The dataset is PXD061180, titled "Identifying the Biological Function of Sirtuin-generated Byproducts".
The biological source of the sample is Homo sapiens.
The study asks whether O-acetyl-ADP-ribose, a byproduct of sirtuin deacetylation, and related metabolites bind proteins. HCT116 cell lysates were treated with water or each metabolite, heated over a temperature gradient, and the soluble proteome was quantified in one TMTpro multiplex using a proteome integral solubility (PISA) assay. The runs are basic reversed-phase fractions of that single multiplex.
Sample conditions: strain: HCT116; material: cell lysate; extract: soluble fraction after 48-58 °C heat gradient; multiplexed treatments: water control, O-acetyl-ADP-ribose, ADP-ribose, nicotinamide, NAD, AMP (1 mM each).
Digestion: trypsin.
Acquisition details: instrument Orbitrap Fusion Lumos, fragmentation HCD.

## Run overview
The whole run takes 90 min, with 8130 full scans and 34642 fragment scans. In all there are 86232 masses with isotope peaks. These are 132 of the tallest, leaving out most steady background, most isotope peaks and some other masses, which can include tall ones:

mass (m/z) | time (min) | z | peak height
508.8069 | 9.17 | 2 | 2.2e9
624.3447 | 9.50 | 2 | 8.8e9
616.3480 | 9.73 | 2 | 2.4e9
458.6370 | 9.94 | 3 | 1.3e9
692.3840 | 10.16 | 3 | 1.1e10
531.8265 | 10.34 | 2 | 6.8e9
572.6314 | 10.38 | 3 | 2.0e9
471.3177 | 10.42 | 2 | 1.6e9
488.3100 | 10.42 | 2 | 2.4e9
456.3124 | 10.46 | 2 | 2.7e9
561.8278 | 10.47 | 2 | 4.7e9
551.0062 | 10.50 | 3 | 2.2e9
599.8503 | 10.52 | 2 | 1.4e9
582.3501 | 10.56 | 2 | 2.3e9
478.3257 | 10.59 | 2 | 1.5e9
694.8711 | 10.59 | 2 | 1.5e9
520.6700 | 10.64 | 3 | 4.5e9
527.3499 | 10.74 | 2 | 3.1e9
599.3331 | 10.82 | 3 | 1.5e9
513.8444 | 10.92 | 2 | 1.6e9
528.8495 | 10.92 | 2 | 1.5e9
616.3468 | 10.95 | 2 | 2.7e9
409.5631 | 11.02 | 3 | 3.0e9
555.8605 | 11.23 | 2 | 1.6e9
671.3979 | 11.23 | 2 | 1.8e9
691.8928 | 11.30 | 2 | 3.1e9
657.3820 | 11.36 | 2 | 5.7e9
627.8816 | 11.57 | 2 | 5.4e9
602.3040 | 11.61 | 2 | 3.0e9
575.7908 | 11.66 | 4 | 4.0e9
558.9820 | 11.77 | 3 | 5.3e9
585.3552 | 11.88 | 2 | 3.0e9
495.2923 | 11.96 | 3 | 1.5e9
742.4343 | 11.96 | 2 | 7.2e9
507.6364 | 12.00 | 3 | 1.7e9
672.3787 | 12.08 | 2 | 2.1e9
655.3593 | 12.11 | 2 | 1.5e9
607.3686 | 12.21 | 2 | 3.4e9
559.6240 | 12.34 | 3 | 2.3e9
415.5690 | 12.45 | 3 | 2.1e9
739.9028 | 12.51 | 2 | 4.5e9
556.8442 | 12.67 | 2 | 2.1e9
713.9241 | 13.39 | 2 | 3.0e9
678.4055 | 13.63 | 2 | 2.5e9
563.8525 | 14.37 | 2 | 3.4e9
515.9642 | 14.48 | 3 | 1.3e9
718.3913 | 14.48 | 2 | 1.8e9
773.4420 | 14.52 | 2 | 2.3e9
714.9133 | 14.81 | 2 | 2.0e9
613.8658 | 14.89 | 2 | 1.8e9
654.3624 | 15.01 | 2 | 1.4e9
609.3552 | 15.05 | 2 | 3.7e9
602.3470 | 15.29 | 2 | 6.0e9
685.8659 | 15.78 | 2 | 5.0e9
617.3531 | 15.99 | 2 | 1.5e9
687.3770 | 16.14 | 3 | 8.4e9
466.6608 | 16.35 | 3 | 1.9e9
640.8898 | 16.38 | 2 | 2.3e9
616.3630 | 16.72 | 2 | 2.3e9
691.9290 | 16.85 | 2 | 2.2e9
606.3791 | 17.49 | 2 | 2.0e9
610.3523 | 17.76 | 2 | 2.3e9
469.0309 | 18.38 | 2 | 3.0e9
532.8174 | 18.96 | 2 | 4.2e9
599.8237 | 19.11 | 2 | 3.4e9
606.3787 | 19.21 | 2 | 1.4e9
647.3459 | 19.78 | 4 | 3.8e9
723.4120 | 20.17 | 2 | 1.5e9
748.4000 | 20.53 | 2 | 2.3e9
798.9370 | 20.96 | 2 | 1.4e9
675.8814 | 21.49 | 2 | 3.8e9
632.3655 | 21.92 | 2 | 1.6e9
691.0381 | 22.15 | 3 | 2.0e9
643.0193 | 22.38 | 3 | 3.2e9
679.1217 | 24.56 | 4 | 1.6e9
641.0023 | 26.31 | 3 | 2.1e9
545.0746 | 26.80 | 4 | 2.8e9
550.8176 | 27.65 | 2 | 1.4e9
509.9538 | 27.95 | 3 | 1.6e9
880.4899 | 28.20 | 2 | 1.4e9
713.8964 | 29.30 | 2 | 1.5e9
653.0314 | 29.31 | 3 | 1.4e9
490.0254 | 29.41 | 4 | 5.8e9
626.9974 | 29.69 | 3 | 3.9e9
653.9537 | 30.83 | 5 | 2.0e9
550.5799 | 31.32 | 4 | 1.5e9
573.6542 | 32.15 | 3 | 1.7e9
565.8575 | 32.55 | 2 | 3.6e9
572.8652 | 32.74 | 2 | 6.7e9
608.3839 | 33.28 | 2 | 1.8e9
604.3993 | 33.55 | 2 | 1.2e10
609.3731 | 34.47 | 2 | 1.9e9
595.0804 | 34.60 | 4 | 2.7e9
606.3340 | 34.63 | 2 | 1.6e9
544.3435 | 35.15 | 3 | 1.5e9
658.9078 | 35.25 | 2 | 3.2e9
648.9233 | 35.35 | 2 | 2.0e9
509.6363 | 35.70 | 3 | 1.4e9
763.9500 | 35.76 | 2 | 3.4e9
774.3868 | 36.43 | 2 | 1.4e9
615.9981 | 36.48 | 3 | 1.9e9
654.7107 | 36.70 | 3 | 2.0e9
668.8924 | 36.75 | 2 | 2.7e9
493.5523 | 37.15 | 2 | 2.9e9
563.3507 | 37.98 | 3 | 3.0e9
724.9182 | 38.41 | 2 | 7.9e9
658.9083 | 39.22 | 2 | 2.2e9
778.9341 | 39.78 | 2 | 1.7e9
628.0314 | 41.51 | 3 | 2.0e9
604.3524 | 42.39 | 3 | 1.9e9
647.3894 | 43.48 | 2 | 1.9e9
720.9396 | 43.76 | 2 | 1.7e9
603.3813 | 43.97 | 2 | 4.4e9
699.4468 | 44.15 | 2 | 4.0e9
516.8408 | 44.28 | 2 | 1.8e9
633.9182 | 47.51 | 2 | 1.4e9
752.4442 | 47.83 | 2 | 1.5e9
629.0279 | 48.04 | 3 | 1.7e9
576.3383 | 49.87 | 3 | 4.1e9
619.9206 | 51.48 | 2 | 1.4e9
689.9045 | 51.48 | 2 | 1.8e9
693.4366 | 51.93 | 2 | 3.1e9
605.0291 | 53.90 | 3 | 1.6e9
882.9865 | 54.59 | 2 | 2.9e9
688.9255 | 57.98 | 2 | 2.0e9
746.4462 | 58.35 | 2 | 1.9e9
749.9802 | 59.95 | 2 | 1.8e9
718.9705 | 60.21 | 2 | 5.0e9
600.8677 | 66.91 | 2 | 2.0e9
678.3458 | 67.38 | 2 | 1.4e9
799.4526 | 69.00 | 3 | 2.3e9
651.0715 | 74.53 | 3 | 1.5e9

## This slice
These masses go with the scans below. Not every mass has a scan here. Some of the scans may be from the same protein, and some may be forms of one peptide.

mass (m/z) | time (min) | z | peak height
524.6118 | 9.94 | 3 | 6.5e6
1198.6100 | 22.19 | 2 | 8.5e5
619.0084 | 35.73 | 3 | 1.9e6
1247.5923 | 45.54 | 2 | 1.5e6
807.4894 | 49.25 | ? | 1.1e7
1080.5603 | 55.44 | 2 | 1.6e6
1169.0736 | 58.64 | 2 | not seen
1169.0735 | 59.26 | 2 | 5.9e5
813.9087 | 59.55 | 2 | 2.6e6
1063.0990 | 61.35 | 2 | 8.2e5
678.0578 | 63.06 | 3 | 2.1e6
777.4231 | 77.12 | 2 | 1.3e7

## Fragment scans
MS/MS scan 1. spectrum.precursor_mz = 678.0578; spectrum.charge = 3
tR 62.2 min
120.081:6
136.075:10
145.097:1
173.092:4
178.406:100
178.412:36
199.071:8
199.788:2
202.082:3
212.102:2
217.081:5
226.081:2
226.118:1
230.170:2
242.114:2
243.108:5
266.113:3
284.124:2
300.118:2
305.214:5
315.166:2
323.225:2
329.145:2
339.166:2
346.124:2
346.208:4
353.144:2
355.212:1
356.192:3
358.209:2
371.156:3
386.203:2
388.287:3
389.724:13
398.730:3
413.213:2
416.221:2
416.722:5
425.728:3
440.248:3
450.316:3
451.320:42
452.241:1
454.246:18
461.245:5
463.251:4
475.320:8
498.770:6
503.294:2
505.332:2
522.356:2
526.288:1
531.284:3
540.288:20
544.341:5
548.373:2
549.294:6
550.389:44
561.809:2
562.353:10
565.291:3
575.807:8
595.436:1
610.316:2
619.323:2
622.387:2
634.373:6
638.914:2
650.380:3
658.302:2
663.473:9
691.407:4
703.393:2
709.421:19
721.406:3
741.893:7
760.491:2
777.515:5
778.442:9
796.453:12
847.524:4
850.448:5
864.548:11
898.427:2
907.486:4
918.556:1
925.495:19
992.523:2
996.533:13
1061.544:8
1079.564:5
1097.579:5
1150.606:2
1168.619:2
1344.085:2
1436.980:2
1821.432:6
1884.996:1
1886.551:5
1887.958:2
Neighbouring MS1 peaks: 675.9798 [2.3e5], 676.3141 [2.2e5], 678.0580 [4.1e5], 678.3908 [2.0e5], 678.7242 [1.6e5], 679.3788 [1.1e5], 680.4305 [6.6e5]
What each peak is:
  120.08 Imm-F
  305.21 tag ion
  315.17 int(SNL)
  386.20 int(ASNL)
  451.32 y1+
  475.32 b2+
  544.34 b3-H2O+
  550.39 y2+
  562.35 b3+
  663.47 y3+
  691.41 b4-H2O+
  709.42 b4+
  760.49 y4-NH3+
  777.52 y4+
  778.44 b5-H2O+
  796.45 b5+
  847.52 y5-NH3+
  864.55 y5+
  907.49 b6-H2O+
  918.56 y6-NH3+
  925.50 b6+
  996.53 b7+
  1079.56 b8-H2O+
  1097.58 b8+
  1150.61 b9-H2O+
  1168.62 b9+
First choice: (+304.21)-GLSFSEATASNLVK(+304.21)
Confidence: 99%

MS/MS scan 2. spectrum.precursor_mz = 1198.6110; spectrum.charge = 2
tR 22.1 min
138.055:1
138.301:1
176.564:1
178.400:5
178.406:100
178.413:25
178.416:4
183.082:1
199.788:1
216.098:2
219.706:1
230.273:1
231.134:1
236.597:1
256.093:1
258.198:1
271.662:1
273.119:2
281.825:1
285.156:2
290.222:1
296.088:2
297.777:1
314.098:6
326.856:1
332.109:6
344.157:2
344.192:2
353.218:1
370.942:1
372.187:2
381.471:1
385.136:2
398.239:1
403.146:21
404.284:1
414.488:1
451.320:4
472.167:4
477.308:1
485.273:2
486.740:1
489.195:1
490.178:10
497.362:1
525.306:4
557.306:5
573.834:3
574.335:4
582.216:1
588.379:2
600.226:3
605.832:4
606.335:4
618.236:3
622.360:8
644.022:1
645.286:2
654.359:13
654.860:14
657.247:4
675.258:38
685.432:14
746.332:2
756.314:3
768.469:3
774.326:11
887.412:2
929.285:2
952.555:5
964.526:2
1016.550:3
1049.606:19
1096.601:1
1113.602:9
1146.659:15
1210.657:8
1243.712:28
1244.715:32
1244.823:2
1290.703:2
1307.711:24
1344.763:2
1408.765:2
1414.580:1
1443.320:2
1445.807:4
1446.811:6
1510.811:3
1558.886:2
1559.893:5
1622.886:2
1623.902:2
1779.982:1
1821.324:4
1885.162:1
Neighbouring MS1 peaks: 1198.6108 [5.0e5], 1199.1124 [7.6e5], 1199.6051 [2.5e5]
What each peak is:
  273.12 int(SQG)
  285.16 int(QGV)
  314.10 b3-H2O+
  332.11 b3+
  344.16 int(ASQG)
  372.19 int(SQGV)
  385.14 b4-H2O+
  398.24 int(QGVI)
  403.15 b4+
  451.32 y1+
  472.17 b5-H2O+
  490.18 b5+
  588.38 y2+
  600.23 b6-H2O+
  618.24 b6+
  657.25 b7-H2O+
  675.26 b7+
  685.43 y3+
  746.33 a8+
  756.31 b8-H2O+
  768.47 y4-CH4SO+
  774.33 b8+
  887.41 b9+
  952.56 y6-CH4SO+
  1016.55 y6+
  1049.61 y7-CH4SO+
  1113.60 y7+
  1146.66 y8-CH4SO+
  1210.66 y8+
  1243.71 y9-CH4SO+
  1244.72 y9-CH4SO+ isotope
  1307.71 y9+
  1344.76 y10-CH4SO+
  1408.77 y10+
  1445.81 y11-CH4SO+
  1558.89 y12-CH4SO+
  1622.89 y12+
  1623.90 y12+ isotope
First choice: (+42.01)-SSDASQGVITTPPPPSM(+15.99)PHK(+304.21)
Confidence: 99%

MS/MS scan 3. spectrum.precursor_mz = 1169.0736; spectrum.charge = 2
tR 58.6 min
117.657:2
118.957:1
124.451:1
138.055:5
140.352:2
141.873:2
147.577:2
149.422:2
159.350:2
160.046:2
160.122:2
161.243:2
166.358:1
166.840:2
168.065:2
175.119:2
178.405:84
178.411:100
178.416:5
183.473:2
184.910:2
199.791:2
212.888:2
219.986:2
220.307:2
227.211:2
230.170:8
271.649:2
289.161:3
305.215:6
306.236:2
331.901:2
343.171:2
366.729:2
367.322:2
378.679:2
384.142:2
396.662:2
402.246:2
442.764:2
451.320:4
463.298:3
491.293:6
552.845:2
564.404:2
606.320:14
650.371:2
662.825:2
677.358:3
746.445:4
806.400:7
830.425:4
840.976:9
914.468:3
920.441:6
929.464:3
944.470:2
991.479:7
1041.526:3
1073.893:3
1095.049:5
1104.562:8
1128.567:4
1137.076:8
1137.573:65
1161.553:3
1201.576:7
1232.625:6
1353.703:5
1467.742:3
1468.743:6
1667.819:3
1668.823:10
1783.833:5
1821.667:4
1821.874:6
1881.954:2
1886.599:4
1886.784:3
What each peak is:
  175.12 y1+
  289.16 y3+
  305.22 tag ion
  402.25 y4+
  463.30 a1+
  491.29 b1+
  606.32 b2+
  677.36 b3+
  806.40 b4+
  830.43 y8+
  920.44 b5+
  991.48 b6+
  1041.53 y10-CH4SO+
  1104.56 b7+
  1137.08 precursor-CH4SO++
  1232.63 b8+
  1353.70 y13-CH4SO+
  1467.74 y14-CH4SO+
  1667.82 y16-CH4SO+
First choice: (+304.21)-WDAENAIQQM(+15.99)GGQWLGGR
Confidence: 90%

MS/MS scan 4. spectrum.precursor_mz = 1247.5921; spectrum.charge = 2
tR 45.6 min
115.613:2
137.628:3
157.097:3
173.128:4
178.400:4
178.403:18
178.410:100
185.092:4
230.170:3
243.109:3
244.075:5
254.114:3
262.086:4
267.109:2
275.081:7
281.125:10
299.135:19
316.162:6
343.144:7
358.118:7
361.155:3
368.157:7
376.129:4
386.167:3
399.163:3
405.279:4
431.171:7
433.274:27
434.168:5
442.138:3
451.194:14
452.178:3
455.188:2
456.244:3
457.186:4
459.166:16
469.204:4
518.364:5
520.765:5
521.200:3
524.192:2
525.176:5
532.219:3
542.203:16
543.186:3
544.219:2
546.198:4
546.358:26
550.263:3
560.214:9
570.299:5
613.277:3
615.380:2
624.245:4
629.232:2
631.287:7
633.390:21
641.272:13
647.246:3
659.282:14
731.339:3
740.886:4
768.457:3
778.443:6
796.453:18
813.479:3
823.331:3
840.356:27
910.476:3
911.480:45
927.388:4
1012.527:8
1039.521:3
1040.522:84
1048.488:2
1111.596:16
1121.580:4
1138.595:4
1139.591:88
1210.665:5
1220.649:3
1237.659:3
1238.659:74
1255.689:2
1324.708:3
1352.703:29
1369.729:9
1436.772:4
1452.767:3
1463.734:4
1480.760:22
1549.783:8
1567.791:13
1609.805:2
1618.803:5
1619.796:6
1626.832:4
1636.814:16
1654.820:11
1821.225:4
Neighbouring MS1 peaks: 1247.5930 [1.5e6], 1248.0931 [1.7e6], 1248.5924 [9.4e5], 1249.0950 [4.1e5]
What each peak is:
  157.10 int(SP-CO)
  185.09 int(SP)
  243.11 int(NQ)
  244.08 int(C(+57.02)T-H2O)
  262.09 int(C(+57.02)T)
  275.08 int(NC(+57.02))
  281.13 int(PSN-H2O)
  299.14 int(PSN)
  343.14 int(C(+57.02)TV-H2O)
  358.12 int(NC(+57.02)T-H2O)
  361.16 int(C(+57.02)TV)
  376.13 int(NC(+57.02)T)
  386.17 int(SPSN)
  405.28 a1+
  433.27 b1+
  459.17 int(PSNC(+57.02))
  518.36 a2+
  546.36 b2+
  560.21 int(PSNC(+57.02)T)
  615.38 b3-H2O+
  633.39 b3+
  659.28 int(PSNC(+57.02)TV)
  768.46 a4+
  778.44 b4-H2O+
  796.45 b4+
  823.33 y7-NH3+
  840.36 y7+
  911.48 b5+
  927.39 y8+
  1012.53 a6+
  1040.52 b6+
  1111.60 a7+
  1121.58 b7-H2O+
  1139.59 b7+
  1210.67 a8+
  1220.65 b8-H2O+
  1238.66 b8+
  1324.71 a9+
  1352.70 b9+
  1452.77 a10+
  1463.73 b10-NH3+
  1480.76 b10+
  1549.78 b11-H2O+
  1567.79 b11+
  1626.83 a12+
  1636.81 b12-H2O+
  1654.82 b12+
First choice: (+304.21)-QLSYDEVVNQSSPSNC(+57.02)TVY
Confidence: 99%

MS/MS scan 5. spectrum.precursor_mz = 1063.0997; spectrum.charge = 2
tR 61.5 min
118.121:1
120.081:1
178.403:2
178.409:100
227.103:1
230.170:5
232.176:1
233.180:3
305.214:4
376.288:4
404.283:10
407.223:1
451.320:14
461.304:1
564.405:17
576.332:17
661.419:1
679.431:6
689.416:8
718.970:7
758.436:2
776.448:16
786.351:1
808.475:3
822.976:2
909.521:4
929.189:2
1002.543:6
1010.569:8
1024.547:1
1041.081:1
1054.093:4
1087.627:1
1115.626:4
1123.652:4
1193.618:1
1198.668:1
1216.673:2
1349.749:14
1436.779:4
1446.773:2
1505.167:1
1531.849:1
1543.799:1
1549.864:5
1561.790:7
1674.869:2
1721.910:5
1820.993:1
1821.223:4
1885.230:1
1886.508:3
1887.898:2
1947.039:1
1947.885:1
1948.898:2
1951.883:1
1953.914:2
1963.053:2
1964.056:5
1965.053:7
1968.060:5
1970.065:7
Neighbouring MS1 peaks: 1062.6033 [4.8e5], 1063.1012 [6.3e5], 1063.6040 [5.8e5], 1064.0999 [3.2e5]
What each peak is:
  227.10 int(PE)
  305.21 tag ion
  376.29 a1+
  404.28 b1+
  451.32 y1+
  461.30 b2+
  564.41 y2+
  576.33 b3+
  661.42 y3-H2O+
  679.43 y3+
  689.42 b4+
  758.44 b5-H2O+
  776.45 b5+
  808.48 y4+
  909.52 y5+
  1002.54 b7+
  1010.57 y6+
  1054.09 precursor-H2O++
  1087.63 a8+
  1115.63 b8+
  1123.65 y7+
  1198.67 b9-H2O+
  1216.67 b9+
  1349.75 y9+
  1436.78 y10+
  1446.77 b11+
  1531.85 y11-H2O+
  1549.86 y11+
  1561.79 b12+
  1674.87 b13+
  1721.91 y13+
First choice: (+304.21)-VGDLSPEITTEDIK(+304.21)
Confidence: 99%

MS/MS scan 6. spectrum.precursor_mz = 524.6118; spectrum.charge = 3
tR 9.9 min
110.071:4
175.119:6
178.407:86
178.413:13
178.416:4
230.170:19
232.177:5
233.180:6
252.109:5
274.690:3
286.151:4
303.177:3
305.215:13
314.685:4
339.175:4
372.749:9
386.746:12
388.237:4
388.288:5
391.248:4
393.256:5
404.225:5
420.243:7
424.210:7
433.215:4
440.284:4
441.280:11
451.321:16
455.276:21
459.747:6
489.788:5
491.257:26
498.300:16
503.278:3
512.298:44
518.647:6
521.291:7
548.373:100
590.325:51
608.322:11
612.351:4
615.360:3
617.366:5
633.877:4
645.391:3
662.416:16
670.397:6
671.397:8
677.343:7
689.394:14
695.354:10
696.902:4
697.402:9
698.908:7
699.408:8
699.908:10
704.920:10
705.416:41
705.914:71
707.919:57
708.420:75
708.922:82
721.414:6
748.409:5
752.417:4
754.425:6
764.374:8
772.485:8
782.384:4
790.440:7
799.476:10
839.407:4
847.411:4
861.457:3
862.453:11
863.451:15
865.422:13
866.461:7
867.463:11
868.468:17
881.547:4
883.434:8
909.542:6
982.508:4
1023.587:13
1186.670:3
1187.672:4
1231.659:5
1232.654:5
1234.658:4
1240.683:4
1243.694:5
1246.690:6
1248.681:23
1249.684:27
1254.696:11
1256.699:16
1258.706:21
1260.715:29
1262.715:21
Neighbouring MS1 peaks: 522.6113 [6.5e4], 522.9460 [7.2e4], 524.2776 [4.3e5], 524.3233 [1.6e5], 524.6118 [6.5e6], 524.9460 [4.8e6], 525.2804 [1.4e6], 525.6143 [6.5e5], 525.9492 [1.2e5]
What each peak is:
  175.12 y1+
  286.15 y2-NH3+
  303.18 y2+
  305.22 tag ion
  404.23 y3+
  420.24 b1+
  491.26 y4+
  503.28 b2-H2O+
  521.29 b2+
  590.33 y5+
  608.32 b3+
  677.34 b4-H2O+
  689.39 y6+
  695.35 b4+
  764.37 b5-H2O+
  782.38 b5+
  790.44 y7+
  865.42 b6-H2O+
  883.43 b6+
  982.51 b7+
First choice: (+304.21)-DTSSSTVVSTQR
Confidence: 90%

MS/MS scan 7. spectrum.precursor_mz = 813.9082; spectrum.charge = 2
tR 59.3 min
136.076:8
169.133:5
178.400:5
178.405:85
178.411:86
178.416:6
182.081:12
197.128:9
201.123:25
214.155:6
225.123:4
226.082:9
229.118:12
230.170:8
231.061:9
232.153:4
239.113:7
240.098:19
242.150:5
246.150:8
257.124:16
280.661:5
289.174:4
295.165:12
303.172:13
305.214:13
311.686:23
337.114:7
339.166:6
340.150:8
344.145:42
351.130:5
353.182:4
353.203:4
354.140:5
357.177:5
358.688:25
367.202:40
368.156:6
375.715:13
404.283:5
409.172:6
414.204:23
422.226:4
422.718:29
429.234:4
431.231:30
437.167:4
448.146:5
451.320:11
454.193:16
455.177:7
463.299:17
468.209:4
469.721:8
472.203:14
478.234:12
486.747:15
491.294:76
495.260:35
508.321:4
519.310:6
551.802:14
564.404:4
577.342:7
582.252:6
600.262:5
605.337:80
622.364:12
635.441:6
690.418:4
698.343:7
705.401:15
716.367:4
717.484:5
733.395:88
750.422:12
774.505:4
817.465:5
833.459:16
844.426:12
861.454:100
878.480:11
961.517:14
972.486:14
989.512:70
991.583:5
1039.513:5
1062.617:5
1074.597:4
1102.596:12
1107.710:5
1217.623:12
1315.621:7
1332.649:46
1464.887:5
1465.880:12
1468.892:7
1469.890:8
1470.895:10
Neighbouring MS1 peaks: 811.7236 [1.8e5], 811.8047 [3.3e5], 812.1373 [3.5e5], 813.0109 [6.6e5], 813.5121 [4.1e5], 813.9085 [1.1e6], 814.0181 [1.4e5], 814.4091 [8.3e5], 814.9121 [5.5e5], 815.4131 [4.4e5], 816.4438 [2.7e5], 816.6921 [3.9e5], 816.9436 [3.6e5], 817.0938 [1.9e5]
What each peak is:
  136.08 Imm-Y
  182.08 y1+
  295.17 y2+
  305.21 tag ion
  344.15 int(LDD)
  357.18 int(QLD)
  463.30 a1+
  472.20 int(QLDD)
  491.29 b1+
  577.34 a2+
  605.34 b2+
  705.40 a3+
  716.37 b3-NH3+
  733.40 b3+
  833.46 a4+
  844.43 b4-NH3+
  861.45 b4+
  961.52 a5+
  972.49 b5-NH3+
  989.51 b5+
  1074.60 a6+
  1102.60 b6+
  1217.62 b7+
  1315.62 b8-NH3+
  1332.65 b8+
First choice: (+304.21)-WNQQQLDDLY
Confidence: 99%

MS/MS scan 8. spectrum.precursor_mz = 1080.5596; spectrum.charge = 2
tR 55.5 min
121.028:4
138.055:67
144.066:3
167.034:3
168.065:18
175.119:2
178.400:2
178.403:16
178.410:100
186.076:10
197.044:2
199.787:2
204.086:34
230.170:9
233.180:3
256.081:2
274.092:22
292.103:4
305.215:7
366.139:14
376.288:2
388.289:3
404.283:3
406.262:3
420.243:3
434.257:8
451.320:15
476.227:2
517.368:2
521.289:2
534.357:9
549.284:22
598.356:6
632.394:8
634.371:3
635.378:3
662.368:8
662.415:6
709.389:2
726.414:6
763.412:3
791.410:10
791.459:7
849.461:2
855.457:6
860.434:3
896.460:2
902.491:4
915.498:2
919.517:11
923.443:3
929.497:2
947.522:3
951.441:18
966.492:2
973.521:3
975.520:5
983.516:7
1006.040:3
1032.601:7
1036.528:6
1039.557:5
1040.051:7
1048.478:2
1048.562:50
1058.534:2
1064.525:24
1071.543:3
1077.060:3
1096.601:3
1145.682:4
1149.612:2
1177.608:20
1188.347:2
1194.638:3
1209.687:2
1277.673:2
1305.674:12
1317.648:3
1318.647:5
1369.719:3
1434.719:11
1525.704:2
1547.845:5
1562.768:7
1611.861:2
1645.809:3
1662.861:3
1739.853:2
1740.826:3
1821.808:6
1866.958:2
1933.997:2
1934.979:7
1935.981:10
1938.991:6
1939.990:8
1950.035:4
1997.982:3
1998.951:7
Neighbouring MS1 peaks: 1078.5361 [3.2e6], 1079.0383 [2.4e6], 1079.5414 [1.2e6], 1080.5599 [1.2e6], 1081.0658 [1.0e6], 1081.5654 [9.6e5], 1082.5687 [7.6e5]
What each peak is:
  305.22 tag ion
  406.26 a1+
  434.26 b1+
  451.32 y1+
  521.29 a2+
  534.36 y2-CH4SO+
  549.28 b2+
  598.36 y2+
  634.37 a3+
  662.37 b3+
  662.42 y3-CH4SO+
  709.39 y3-NH3+
  726.41 y3+
  763.41 a4+
  791.41 b4+
  791.46 y4-CH4SO+
  855.46 y4+
  919.52 y5-CH4SO+
  923.44 a5+
  951.44 b5+
  966.49 y5-NH3+
  983.52 y5+
  1032.60 y6-CH4SO+
  1036.53 a6+
  1048.56 precursor-CH4SO++
  1064.53 b6+
  1096.60 y6+
  1145.68 y7-CH4SO+
  1149.61 a7+
  1177.61 b7+
  1209.69 y7+
  1277.67 a8+
  1305.67 b8+
  1369.72 y8+
  1434.72 b9+
  1547.85 y10-CH4SO+
  1562.77 b10+
  1645.81 b11-CH4SO+
  1662.86 y11-CH4SO+
First choice: (+304.21)-EDLEC(+57.02)LIQEQM(+15.99)K(+304.21)
Confidence: 99%

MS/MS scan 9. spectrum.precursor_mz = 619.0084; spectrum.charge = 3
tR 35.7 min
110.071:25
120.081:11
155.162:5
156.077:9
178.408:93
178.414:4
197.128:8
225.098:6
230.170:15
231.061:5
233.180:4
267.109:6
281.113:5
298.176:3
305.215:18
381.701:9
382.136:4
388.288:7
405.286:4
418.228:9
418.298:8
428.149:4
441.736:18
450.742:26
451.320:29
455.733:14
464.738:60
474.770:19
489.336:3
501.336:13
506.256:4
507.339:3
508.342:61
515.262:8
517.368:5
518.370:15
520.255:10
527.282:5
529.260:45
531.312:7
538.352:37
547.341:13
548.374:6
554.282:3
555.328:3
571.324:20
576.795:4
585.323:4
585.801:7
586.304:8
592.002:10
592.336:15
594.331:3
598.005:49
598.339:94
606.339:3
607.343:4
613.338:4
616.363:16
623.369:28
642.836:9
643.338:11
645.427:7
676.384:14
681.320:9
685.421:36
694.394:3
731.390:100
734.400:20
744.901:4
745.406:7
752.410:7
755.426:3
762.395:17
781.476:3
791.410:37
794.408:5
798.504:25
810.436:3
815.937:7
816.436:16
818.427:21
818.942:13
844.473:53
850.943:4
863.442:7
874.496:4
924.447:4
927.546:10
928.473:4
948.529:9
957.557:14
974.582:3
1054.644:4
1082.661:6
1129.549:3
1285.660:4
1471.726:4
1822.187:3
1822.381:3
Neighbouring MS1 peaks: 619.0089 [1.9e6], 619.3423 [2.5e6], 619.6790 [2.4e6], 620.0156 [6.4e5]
What each peak is:
  110.07 Imm-H
  120.08 Imm-F
  305.22 tag ion
  382.14 int(EN(+0.98)H)
  418.30 b1+
  451.32 y1+
  455.73 b5-H2O++
  464.74 b5++
  520.26 b6-H2O++
  529.26 b6++
  538.35 y2+
  547.34 b2+
  576.80 b7-H2O++
  585.80 b7++
  586.30 b7++ isotope
  613.34 precursor-NH3+++
  676.38 b3+
  685.42 y3+
  781.48 y4-NH3+
  791.41 b4+
  798.50 y4+
  927.55 y5+
  928.47 b5+
First choice: (+304.21)-LEEN(+0.98)HELFSK(+304.21)
Confidence: 99%

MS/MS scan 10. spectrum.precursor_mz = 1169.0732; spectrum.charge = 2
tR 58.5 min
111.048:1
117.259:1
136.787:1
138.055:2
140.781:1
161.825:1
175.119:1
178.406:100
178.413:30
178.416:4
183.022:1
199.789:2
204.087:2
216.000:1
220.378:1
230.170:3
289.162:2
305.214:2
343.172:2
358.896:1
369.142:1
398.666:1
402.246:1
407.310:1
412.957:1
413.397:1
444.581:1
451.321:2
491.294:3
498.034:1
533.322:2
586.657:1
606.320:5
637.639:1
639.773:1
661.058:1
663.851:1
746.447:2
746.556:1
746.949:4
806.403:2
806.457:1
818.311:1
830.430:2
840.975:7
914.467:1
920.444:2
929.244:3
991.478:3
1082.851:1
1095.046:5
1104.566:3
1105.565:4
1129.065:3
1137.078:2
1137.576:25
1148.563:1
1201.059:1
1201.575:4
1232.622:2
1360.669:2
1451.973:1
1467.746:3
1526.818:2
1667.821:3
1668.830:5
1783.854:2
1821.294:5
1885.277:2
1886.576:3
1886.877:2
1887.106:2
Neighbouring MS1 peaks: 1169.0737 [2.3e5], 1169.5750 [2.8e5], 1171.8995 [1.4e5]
The same precursor as scan 3 and at about the same time. The peaks in common include scan 3's b5+, b6+, b7+, b8+, y1+, y3+, y4+ and y8+.
What each peak is:
  175.12 y1+
  289.16 y3+
  305.21 tag ion
  402.25 y4+
  491.29 b1+
  606.32 b2+
  806.40 b4+
  830.43 y8+
  920.44 b5+
  991.48 b6+
  1104.57 b7+
  1105.57 b7+ isotope
  1137.08 precursor-CH4SO++
  1232.62 b8+
  1467.75 y14-CH4SO+
  1667.82 y16-CH4SO+
  1668.83 y16-CH4SO+ isotope
First choice: (+304.21)-WDAENAIQQM(+15.99)GGQWLGGR
Confidence: 90%

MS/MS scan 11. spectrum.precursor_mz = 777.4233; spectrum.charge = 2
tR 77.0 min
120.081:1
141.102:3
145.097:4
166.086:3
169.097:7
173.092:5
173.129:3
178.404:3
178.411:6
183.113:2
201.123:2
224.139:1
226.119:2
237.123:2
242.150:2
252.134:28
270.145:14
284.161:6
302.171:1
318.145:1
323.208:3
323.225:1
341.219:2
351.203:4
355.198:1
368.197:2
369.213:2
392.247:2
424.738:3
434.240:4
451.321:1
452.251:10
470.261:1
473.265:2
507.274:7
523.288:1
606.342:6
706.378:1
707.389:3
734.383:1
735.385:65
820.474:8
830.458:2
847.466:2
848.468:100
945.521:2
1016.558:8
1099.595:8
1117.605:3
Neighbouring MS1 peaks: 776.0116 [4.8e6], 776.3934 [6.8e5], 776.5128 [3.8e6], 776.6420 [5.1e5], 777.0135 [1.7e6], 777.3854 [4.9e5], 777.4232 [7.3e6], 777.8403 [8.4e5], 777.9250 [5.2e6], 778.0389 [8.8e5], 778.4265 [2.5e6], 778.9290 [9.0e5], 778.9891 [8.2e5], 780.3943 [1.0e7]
What each peak is:
  120.08 Imm-F
  141.10 int(PA-CO)
  145.10 int(AT-CO)
  166.09 y1+
  169.10 int(PA)
  173.09 int(AT)
  173.13 int(TV-CO)
  183.11 int(TV-H2O)
  201.12 int(TV)
  237.12 y2+
  252.13 int(PAT-H2O)
  270.15 int(PAT)
  284.16 int(TVT-H2O)
  302.17 int(TVT)
  369.21 int(PATV)
  392.25 b1+
  470.26 int(PATVT)
  507.27 b2+
  606.34 b3+
  706.38 y7+
  707.39 a4+
  735.39 b4+
  820.47 a5+
  830.46 b5-H2O+
  848.47 b5+
  945.52 b6+
  1016.56 b7+
  1099.60 b8-H2O+
  1117.61 b8+
First choice: (+304.21)-SDVEIPATVTAF
Confidence: 99%

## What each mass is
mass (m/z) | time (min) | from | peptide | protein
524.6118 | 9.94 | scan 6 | (+304.21)-DTSSSTVVSTQR | TIA1
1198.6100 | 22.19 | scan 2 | (+42.01)-SSDASQGVITTPPPPSM(+15.99)PHK(+304.21) | ADD3
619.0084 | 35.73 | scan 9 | (+304.21)-LEEN(+0.98)HELFSK(+304.21) | ADD3
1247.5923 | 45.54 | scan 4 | (+304.21)-QLSYDEVVNQSSPSNC(+57.02)TVY | TIA1
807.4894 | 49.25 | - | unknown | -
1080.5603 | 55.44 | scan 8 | (+304.21)-EDLEC(+57.02)LIQEQM(+15.99)K(+304.21) | ADD3
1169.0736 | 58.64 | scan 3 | (+304.21)-WDAENAIQQM(+15.99)GGQWLGGR | TIA1
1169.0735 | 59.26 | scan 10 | (+304.21)-WDAENAIQQM(+15.99)GGQWLGGR | TIA1
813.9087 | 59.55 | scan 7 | (+304.21)-WNQQQLDDLY | DCPS
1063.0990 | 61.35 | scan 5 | (+304.21)-VGDLSPEITTEDIK(+304.21) | TIA1 (or a close relative)
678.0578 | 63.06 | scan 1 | (+304.21)-GLSFSEATASNLVK(+304.21) | ADD3
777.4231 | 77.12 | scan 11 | (+304.21)-SDVEIPATVTAF | ADD3

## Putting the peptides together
- Scans 1, 2, 8, 9 and 11: 5 peptides of Gamma-adducin (ADD3, Q9UEY8). These scans cover residues 2-21, 69-80, 178-191, 402-413 and 608-617 of its 706 residues.
- Scans 3, 4, 5, 6 and 10: 4 peptides of Cytotoxic granule associated RNA binding protein TIA1 (TIA1, P31483). These scans cover residues 90-101, 110-123, 158-175 and 199-217 of its 386 residues. 1 of the peptides could also come from a close relative.